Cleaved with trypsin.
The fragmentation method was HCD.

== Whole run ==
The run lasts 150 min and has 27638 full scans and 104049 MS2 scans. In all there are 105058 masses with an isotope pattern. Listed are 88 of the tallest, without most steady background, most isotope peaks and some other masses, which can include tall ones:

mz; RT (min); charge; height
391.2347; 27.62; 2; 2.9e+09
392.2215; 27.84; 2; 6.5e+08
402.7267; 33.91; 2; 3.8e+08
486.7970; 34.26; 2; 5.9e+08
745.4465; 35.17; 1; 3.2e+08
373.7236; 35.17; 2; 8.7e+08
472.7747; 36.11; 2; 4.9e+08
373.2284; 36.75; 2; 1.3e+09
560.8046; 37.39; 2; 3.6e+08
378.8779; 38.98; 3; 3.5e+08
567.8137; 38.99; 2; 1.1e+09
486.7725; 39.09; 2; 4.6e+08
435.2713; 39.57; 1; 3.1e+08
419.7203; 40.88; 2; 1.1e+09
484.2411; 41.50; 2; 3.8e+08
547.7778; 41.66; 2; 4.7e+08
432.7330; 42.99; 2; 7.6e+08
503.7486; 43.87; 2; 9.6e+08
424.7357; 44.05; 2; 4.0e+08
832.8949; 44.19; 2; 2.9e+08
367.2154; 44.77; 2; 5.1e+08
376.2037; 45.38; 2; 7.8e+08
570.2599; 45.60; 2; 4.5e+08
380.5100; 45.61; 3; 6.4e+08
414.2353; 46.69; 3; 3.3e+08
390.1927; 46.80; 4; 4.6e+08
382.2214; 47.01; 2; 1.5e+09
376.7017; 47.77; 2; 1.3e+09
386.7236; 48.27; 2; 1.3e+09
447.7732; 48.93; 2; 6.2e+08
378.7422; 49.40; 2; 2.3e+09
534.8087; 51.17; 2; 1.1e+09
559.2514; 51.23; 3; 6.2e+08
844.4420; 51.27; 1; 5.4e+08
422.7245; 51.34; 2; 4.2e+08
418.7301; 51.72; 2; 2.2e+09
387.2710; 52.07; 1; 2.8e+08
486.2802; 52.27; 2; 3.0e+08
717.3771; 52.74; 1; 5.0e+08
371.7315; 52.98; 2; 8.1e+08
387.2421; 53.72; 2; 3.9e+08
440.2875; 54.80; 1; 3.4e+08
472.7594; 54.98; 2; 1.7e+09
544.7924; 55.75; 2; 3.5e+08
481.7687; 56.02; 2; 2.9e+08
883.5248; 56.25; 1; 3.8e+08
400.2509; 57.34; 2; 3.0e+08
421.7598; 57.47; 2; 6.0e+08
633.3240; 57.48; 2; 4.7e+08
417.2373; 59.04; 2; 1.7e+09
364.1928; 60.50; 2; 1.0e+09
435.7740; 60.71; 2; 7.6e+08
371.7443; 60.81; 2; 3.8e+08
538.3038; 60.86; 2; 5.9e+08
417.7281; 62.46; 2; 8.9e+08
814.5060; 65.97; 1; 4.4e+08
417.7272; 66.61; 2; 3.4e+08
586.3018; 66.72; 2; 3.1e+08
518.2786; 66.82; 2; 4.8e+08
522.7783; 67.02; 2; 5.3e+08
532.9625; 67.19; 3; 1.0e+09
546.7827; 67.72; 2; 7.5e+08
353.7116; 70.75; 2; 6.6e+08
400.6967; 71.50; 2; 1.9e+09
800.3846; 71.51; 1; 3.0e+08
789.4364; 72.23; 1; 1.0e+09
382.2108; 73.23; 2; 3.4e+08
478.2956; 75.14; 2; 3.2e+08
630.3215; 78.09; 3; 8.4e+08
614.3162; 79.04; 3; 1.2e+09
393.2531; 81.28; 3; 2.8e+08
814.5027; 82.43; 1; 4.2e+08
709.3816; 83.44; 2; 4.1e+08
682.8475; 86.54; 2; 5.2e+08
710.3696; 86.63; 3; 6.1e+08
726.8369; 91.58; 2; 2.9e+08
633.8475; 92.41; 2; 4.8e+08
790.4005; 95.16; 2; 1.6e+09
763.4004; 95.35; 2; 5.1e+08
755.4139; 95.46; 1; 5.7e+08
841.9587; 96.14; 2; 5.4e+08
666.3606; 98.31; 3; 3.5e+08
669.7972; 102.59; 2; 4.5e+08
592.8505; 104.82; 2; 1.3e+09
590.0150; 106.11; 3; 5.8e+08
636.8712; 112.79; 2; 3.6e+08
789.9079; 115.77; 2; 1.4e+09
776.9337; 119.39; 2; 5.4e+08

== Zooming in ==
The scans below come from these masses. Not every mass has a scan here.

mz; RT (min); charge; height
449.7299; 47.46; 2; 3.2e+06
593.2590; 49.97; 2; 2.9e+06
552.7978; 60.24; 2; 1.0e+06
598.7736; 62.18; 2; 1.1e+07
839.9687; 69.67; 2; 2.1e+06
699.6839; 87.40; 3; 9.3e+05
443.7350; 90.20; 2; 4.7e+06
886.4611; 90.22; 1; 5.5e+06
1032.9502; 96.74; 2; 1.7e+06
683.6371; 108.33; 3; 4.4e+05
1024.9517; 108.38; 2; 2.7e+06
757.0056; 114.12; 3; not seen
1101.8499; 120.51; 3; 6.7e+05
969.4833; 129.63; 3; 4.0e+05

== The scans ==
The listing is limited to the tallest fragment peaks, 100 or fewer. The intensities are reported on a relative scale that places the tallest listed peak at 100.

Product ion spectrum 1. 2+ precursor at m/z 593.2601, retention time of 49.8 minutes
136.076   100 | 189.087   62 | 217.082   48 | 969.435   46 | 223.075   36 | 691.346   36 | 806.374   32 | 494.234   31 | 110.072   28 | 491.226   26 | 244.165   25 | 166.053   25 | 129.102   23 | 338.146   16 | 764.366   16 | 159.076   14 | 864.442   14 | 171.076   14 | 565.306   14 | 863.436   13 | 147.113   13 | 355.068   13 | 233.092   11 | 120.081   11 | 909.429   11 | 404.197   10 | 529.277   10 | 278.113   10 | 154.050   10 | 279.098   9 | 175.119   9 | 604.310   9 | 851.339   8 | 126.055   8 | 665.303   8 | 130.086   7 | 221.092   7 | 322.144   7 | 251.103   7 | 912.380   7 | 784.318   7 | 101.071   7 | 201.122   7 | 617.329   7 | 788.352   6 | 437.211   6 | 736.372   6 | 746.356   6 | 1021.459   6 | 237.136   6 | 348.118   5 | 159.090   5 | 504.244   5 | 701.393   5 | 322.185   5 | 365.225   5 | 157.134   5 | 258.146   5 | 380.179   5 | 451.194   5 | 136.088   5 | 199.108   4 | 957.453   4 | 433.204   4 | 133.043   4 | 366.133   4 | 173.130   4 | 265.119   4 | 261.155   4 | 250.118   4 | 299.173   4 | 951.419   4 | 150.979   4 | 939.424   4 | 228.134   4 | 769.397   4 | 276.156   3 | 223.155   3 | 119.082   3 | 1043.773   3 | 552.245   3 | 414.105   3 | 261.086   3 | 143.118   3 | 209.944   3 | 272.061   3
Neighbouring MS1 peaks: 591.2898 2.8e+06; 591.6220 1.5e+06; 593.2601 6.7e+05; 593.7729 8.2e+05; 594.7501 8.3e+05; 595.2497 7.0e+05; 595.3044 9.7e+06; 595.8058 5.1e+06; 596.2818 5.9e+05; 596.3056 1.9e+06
Peak assignments:
129.102	y1-H2O
130.086	y1-NH3
133.043	C(cam) immonium
136.076	Y immonium
147.113	y1
173.130	int(SI-CO)
189.087	a2
201.122	int(SI)
217.082	b2
244.165	y2
251.103	int(YD-CO)
279.098	int(YD)
348.118	int(YDS-H2O)
366.133	int(YDS)
404.197	y3
491.226	y4
604.310	y5
691.346	y6
788.352	y7-H2O
806.374	y7
951.419	y8-H2O
969.435	y8
Proposed peptide: SEYDSISC[+57.0215]PK (prob. 0.99)

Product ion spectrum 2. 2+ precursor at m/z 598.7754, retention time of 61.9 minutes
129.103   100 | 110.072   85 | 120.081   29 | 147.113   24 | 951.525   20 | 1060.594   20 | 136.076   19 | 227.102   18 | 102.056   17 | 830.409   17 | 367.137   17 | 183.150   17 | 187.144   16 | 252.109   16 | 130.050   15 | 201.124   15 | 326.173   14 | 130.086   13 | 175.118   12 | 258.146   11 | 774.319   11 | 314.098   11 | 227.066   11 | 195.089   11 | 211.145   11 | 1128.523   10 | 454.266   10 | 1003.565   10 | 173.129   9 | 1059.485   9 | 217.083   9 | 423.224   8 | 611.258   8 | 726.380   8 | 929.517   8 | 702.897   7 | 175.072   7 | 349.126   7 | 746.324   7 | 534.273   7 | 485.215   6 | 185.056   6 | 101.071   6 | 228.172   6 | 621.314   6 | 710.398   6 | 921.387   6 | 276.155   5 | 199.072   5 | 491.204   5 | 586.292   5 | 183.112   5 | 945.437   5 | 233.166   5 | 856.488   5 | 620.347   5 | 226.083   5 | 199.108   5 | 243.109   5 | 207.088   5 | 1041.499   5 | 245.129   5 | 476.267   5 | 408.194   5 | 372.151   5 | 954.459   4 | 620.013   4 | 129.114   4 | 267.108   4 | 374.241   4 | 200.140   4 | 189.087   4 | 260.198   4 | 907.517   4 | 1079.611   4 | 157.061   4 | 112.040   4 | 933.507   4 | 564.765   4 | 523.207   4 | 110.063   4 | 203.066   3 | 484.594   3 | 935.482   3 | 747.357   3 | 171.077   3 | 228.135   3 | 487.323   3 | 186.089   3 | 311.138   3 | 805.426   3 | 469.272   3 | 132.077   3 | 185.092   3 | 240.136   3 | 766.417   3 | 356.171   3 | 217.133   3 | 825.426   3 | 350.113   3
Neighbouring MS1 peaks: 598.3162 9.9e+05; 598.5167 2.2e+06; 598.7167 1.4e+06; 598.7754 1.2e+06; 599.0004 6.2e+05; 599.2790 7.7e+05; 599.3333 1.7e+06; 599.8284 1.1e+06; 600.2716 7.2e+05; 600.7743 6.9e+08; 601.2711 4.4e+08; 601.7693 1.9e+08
Peak assignments:
102.056	E immonium
110.072	H immonium
120.081	F immonium
129.103	y1-H2O
130.086	y1-NH3
136.076	Y immonium
147.113	y1
252.109	b2
258.146	y2-H2O
276.155	y2
349.126	b3-H2O
350.113	b3-NH3
367.137	b3
408.194	int(PFY)
423.224	y3
586.292	y4
611.258	b5
746.324	a6
774.319	b6
830.409	y6
921.387	b7
945.437	y7
1059.485	y8
Proposed peptide: HNDPFYFEK (prob. 0.99)

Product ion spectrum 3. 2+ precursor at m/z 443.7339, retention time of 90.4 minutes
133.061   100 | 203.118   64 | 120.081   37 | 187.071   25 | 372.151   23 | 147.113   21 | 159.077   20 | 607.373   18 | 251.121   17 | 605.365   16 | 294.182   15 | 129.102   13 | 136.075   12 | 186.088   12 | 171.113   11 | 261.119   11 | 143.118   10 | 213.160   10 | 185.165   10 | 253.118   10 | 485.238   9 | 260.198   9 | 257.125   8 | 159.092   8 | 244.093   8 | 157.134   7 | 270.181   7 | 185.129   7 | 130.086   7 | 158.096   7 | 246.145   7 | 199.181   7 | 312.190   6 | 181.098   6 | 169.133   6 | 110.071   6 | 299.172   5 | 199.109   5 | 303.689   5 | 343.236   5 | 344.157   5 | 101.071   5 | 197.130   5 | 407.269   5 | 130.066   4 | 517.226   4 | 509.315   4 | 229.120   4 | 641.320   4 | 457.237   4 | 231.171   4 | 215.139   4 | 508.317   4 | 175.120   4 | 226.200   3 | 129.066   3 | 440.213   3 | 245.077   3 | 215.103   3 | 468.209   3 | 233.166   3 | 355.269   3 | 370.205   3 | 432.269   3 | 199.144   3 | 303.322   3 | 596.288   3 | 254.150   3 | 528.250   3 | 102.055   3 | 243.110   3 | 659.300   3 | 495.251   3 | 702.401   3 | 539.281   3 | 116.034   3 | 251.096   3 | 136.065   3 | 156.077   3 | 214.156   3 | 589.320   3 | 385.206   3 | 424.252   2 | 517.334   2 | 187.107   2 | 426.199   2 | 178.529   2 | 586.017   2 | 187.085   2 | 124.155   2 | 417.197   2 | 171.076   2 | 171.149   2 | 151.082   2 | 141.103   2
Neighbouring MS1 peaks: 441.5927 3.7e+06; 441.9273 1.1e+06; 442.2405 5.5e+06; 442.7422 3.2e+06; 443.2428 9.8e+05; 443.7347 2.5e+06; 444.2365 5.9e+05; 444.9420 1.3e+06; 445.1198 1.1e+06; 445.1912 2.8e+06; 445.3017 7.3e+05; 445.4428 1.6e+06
Peak assignments:
101.071	Q immonium
116.034	y1-NH3
133.061	y1
159.077	a2
187.071	b2
229.120	y2-NH3
244.093	b3
246.145	y2
257.125	int(AGQ)
270.181	int(IVG)
299.172	int(GQI)
344.157	a4
372.151	b4
385.206	y4-NH3
457.237	a5
468.209	b5-NH3
485.238	b5
641.320	b7
Proposed peptide: DAGQIVGLN (prob. 0.99)

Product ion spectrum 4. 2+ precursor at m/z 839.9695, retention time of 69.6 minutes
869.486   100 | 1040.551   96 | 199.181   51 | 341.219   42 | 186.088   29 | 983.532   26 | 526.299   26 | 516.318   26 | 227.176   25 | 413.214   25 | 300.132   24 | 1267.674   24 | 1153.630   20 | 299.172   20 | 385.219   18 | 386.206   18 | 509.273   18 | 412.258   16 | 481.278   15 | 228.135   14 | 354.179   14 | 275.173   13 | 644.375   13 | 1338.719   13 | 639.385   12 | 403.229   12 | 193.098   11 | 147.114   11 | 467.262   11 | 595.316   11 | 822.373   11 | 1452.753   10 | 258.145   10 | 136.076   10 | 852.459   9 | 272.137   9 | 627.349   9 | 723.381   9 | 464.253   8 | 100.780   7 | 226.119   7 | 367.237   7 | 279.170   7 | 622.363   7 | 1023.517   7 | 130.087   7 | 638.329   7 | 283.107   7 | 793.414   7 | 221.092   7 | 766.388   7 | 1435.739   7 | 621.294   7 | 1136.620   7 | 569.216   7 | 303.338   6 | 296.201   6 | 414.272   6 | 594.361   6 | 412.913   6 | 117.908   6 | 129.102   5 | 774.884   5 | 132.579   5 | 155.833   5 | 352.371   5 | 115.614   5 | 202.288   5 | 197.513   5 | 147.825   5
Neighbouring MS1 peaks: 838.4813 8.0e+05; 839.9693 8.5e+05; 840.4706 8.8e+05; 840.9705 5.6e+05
Peak assignments:
129.102	y1-H2O
130.087	y1-NH3
147.114	y1
186.088	int(NA)
199.181	a2
226.119	int(PQ)
227.176	b2
228.135	int(IN)
258.145	y2-NH3
275.173	y2
299.172	int(INA)
300.132	int(NAN)
341.219	b3
354.179	int(PQQ)
385.219	y3-H2O
386.206	y3-NH3
403.229	y3
412.258	b4
413.214	int(INAN)
467.262	int(PQQL)
509.273	b5-NH3
516.318	y4
526.299	b5
622.363	b6-NH3
627.349	y5-NH3
639.385	b6
644.375	y5
723.381	int(PQQLQQ)
793.414	b8-NH3
852.459	y7-NH3
869.486	y7
983.532	y8
1023.517	y9-NH3
1040.551	y9
1136.620	y10-NH3
1153.630	y10
1267.674	y11
1338.719	y12
1435.739	y13-NH3
1452.753	y13
Proposed peptide: IINANIGNPQQLQQK (prob. 0.99)

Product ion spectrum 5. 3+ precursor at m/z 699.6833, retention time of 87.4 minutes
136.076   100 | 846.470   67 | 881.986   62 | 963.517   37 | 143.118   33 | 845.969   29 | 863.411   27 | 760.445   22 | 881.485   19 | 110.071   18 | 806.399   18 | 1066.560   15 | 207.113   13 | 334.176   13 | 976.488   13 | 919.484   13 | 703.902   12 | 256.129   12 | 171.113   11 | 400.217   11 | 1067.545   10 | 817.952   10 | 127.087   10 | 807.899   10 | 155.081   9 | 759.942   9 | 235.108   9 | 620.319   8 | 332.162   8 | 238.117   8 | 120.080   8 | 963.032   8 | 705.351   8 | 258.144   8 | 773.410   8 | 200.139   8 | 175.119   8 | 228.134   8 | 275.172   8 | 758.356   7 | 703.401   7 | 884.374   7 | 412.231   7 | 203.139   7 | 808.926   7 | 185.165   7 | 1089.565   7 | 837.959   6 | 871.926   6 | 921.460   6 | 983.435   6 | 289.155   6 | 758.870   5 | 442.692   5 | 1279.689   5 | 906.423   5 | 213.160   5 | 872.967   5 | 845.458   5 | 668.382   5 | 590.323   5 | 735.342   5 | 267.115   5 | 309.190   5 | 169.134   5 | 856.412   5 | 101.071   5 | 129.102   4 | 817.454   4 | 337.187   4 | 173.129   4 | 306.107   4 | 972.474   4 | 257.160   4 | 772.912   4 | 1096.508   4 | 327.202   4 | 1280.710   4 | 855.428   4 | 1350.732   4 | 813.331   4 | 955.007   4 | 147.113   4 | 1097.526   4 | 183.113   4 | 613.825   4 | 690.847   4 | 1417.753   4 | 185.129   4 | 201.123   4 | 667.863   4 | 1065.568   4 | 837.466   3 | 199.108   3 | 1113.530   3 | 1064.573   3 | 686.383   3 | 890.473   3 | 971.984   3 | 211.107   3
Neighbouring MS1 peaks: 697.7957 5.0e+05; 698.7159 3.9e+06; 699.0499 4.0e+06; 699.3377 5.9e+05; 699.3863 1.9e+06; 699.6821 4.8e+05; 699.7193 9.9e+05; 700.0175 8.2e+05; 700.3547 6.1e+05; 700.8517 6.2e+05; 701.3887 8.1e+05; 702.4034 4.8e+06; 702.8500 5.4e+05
Peak assignments:
101.071	Q immonium
110.071	H immonium
127.087	a2
155.081	b2
175.119	y1
228.134	a3
238.117	b3-H2O
256.129	b3
337.187	b4-H2O
613.825	y10++
620.319	y5
735.342	y6
758.356	y13++
807.899	y14++
863.411	y7
871.926	y15++
921.460	y16++
971.984	y17++
976.488	y8
1089.565	y9
Proposed peptide: GPTVQVSSDHLIQDMNLSR (prob. 0.99)

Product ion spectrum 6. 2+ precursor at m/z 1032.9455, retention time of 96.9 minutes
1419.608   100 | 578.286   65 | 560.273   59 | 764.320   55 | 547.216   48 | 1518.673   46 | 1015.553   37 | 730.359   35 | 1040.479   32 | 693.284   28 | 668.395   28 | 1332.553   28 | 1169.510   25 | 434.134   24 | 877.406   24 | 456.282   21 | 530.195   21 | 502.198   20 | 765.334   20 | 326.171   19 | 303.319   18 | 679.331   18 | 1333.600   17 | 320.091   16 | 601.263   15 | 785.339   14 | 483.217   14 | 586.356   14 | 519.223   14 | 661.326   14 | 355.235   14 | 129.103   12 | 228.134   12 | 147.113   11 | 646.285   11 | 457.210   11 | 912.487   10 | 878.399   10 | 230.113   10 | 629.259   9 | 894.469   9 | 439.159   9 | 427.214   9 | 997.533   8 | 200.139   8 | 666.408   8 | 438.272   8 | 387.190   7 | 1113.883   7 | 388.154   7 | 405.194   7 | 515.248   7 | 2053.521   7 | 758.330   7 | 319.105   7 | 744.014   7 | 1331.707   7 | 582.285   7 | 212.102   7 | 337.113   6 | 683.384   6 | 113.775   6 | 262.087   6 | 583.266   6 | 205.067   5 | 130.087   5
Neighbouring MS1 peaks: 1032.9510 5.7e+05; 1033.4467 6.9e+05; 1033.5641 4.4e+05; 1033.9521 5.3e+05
Peak assignments:
129.103	y1-H2O
130.087	y1-NH3
147.113	y1
200.139	int(NL-CO)
228.134	int(NL)
262.087	int(M[+15.9949]N)
319.105	int(GM[+15.9949]N)
320.091	b3
387.190	y3-H2O
405.194	y3
434.134	b4
483.217	b5-CH4SO
515.248	y4-H2O
519.223	a5
530.195	b5-NH3
547.216	b5
582.285	b6-CH4SO
629.259	b6-NH3
646.285	b6
693.284	y5
764.320	y6
877.406	y7
1040.479	y8
1169.510	y9
1419.608	y11
1518.673	y12
Proposed peptide: DGM[+15.9949]NLVSYEYIAC[+57.0215]QEEK (prob. 0.99)

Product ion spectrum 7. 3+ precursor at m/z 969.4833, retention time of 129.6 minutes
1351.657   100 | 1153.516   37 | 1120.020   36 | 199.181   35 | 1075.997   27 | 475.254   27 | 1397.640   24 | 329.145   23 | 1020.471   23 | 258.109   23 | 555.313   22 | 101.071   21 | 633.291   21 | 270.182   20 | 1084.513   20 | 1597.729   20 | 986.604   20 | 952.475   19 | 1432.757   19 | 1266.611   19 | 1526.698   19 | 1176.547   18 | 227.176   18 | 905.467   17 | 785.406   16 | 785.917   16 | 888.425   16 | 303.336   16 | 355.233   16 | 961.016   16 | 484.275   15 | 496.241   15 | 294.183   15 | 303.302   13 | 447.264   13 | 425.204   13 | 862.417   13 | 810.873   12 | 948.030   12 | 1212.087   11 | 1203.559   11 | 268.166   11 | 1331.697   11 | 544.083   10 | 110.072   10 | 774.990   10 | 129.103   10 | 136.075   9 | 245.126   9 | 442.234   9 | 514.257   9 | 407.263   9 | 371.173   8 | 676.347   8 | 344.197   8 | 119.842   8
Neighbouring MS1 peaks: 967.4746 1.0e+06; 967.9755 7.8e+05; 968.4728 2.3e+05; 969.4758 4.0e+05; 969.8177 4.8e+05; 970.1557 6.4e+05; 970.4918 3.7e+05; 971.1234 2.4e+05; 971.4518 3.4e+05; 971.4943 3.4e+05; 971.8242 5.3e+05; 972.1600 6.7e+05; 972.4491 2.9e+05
Peak assignments:
101.071	Q immonium
110.072	H immonium
129.103	y1-H2O
136.075	Y immonium
199.181	a2
227.176	b2
258.109	int(QE)
329.145	int(QEA)
355.233	b3
484.275	b4
496.241	y4
555.313	b5
633.291	y5
862.417	y7
1020.471	y18++
1075.997	y19-NH3++
1084.513	y19++
1120.020	y20++
1153.516	y9
1176.547	y21++
1203.559	y22-NH3++
1212.087	y22++
1266.611	y10
1397.640	y11
1526.698	y12
1597.729	y13
Proposed peptide: LIQEALAQGNASLAEMIYQTQHSFDK (prob. 0.99)

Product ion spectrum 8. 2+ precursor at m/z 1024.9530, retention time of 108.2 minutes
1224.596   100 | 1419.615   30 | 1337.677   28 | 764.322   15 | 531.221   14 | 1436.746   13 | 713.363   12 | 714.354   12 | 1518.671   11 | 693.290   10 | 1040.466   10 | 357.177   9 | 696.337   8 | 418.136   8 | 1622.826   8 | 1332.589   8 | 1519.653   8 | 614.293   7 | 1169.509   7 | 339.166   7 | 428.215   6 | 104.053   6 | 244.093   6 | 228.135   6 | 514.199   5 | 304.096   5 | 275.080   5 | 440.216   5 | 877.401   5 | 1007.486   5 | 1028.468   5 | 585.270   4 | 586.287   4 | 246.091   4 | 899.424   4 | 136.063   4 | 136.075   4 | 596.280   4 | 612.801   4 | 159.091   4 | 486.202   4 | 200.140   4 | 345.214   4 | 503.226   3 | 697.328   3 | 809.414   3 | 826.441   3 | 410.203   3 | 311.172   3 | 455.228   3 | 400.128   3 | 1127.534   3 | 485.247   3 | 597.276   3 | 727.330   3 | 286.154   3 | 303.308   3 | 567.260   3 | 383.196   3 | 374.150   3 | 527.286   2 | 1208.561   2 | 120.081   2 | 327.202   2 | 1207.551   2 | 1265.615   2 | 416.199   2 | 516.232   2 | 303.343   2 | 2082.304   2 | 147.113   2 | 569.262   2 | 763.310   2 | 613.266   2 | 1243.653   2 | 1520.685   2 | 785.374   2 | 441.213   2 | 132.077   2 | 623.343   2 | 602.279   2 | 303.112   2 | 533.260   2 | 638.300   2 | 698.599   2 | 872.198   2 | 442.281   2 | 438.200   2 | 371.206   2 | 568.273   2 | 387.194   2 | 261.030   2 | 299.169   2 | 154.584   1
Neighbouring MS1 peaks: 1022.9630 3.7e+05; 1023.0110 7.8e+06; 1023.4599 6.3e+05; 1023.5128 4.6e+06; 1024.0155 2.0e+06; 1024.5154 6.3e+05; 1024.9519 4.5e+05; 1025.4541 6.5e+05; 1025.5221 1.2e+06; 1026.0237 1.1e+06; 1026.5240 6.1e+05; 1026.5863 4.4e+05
Compared with scan 6, this peptide measures about 15.98 Da lighter. The peaks in common include scan 6's y1, y5, y6, y7, y8, y9, y11 and y12. Shifted by that mass: that scan's b5 to 531.221.
Peak assignments:
104.053	M immonium
136.075	Y immonium
147.113	y1
303.112	int(GMN)
304.096	b3
327.202	int(NLV)
387.194	y3-H2O
400.128	b4-H2O
416.199	int(GMNL)
418.136	b4
503.226	a5
514.199	b5-NH3
516.232	y4-NH3
531.221	b5
533.260	y4
569.262	int(YEYI)
585.270	y9++
613.266	b6-NH3
693.290	y5
764.322	y6
877.401	y7
1040.466	y8
1169.509	y9
1332.589	y10
1419.615	y11
1518.671	y12
Proposed peptide: DGMNLVSYEYIAC[+57.0215]QEEK (prob. 0.99)

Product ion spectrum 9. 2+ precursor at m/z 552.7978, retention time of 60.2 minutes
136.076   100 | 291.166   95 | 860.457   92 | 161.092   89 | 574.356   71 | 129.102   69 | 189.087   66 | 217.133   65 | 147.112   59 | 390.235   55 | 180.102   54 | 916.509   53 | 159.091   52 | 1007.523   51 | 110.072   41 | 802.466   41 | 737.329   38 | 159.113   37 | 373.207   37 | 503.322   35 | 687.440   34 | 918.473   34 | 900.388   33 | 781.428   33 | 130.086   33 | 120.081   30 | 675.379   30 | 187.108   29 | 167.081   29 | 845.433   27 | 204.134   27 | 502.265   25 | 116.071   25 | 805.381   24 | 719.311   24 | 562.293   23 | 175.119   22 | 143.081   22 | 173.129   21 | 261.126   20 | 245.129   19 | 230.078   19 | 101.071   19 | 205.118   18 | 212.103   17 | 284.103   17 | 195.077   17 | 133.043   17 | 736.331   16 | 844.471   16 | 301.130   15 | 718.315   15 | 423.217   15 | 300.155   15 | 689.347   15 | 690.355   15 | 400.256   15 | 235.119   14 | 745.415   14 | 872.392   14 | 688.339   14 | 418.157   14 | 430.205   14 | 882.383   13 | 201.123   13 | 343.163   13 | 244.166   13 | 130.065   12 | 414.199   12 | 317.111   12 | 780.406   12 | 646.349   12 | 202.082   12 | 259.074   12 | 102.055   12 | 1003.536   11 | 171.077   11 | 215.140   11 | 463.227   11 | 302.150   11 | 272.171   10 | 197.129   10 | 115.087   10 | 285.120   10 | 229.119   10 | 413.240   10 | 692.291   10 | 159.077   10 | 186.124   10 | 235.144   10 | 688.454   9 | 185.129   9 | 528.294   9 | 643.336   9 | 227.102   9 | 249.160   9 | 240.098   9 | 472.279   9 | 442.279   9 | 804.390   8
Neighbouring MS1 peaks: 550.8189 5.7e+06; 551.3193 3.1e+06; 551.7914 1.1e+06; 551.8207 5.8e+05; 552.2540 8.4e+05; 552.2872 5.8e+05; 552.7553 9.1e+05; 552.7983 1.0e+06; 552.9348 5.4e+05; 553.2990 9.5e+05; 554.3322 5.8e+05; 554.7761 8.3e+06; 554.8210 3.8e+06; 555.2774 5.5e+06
Peak assignments:
129.102	y1-H2O
130.086	y1-NH3
147.112	y1
161.092	a2
171.077	b2-H2O
186.124	y2-H2O
187.108	y2-NH3
189.087	b2
204.134	y2
285.120	b3-H2O
291.166	y3
300.155	int(DLA)
317.111	int(SND)
343.163	int(NDL)
373.207	y4-NH3
390.235	y4
413.240	int(DLAL)
414.199	int(NDLA)
418.157	b4
503.322	y5
574.356	y6
687.440	y7
802.466	y8
916.509	y9
1003.536	y10
Proposed peptide: TSNDLALVSGK (prob. 0.99)

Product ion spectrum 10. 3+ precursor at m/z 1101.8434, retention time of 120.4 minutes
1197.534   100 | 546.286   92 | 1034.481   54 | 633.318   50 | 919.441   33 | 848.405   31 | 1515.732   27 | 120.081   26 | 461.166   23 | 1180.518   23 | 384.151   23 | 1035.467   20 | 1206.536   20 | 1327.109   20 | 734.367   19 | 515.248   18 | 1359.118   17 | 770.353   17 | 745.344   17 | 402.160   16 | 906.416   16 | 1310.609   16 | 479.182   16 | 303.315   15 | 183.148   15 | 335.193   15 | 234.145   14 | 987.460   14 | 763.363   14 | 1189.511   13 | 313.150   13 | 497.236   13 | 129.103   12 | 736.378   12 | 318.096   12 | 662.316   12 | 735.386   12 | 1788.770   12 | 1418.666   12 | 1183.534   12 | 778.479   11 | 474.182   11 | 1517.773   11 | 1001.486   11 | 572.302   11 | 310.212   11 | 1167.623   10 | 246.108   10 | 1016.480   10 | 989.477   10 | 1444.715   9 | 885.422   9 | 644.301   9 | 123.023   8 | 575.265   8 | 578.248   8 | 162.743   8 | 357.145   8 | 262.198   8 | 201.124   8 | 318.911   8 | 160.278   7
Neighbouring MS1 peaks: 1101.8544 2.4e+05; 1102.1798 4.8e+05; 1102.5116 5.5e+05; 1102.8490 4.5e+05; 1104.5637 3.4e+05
Peak assignments:
120.081	F immonium
129.103	y1-H2O
234.145	y2
246.108	a3
310.212	int(PLV)
313.150	int(PNT)
335.193	y3
384.151	b5-H2O
402.160	b5
497.236	b6-H2O
515.248	b6
546.286	y5
572.302	int(PLVFD)
633.318	y6
644.301	b7-H2O
662.316	b7
734.367	y7
745.344	b8-H2O
763.363	b8
848.405	y8
919.441	y9
987.460	b11-H2O
1016.480	y10-H2O
1034.481	y10
1180.518	y11-NH3
1189.511	b13-NH3
1197.534	y11
1206.536	b13
1310.609	y12
1515.732	b16
1788.770	y16
Proposed peptide: ESGGALFTGNANSPLVFDDTIYDANTSPNTSK (prob. 0.99)

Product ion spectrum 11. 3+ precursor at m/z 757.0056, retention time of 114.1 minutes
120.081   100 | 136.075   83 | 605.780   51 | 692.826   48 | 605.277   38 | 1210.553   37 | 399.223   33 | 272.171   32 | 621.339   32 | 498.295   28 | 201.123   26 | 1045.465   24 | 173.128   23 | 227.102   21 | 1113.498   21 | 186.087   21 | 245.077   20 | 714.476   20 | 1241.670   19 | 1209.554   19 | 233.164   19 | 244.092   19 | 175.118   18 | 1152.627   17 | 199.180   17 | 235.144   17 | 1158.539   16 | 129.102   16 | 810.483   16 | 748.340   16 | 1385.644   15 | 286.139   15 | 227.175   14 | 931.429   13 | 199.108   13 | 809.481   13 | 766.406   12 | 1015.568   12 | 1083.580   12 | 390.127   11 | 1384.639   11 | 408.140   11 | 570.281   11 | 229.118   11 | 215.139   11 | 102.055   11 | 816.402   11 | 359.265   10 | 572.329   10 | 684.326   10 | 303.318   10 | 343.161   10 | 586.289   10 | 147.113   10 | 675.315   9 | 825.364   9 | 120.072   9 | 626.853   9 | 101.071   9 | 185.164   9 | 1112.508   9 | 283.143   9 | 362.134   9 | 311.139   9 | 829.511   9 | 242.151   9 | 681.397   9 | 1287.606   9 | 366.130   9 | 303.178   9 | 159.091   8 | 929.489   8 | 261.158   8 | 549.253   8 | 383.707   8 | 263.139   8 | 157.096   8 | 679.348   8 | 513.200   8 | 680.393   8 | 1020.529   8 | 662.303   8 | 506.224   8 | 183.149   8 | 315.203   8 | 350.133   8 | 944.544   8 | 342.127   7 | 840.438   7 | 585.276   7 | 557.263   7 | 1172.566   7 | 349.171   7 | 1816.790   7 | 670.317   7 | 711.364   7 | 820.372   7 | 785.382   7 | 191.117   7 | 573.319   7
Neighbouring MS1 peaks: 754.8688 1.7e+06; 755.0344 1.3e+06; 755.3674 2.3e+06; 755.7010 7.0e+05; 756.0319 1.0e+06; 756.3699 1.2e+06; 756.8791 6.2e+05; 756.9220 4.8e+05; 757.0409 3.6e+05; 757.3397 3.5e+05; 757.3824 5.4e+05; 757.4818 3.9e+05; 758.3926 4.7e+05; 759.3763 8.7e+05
Peak assignments:
102.055	a1
120.081	F immonium
136.075	Y immonium
175.118	y1
245.077	b2
342.127	int(DPE)
343.161	int(LND)
390.127	b3-H2O
408.140	b3
572.329	y4
675.315	y16+++
692.826	y11++
816.402	y6
931.429	y7
1045.465	y8
1158.539	y9
1287.606	y10
1384.639	y11
1385.644	y11 M+1
Proposed peptide: EDYFLTDPELNDEDLFHR via the M+1 peak (prob. 0.99)

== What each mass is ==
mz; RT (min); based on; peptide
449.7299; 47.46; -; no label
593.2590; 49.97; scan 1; SEYDSISC[+57.0215]PK
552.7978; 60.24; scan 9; TSNDLALVSGK
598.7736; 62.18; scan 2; HNDPFYFEK
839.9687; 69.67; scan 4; IINANIGNPQQLQQK
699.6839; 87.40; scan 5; GPTVQVSSDHLIQDMNLSR
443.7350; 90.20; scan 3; DAGQIVGLN
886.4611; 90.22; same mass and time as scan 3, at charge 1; DAGQIVGLN
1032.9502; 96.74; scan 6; DGM[+15.9949]NLVSYEYIAC[+57.0215]QEEK
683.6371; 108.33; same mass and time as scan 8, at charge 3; DGMNLVSYEYIAC[+57.0215]QEEK
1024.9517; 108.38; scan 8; DGMNLVSYEYIAC[+57.0215]QEEK
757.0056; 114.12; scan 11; EDYFLTDPELNDEDLFHR via the M+1 peak
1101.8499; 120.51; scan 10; ESGGALFTGNANSPLVFDDTIYDANTSPNTSK
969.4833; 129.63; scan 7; LIQEALAQGNASLAEMIYQTQHSFDK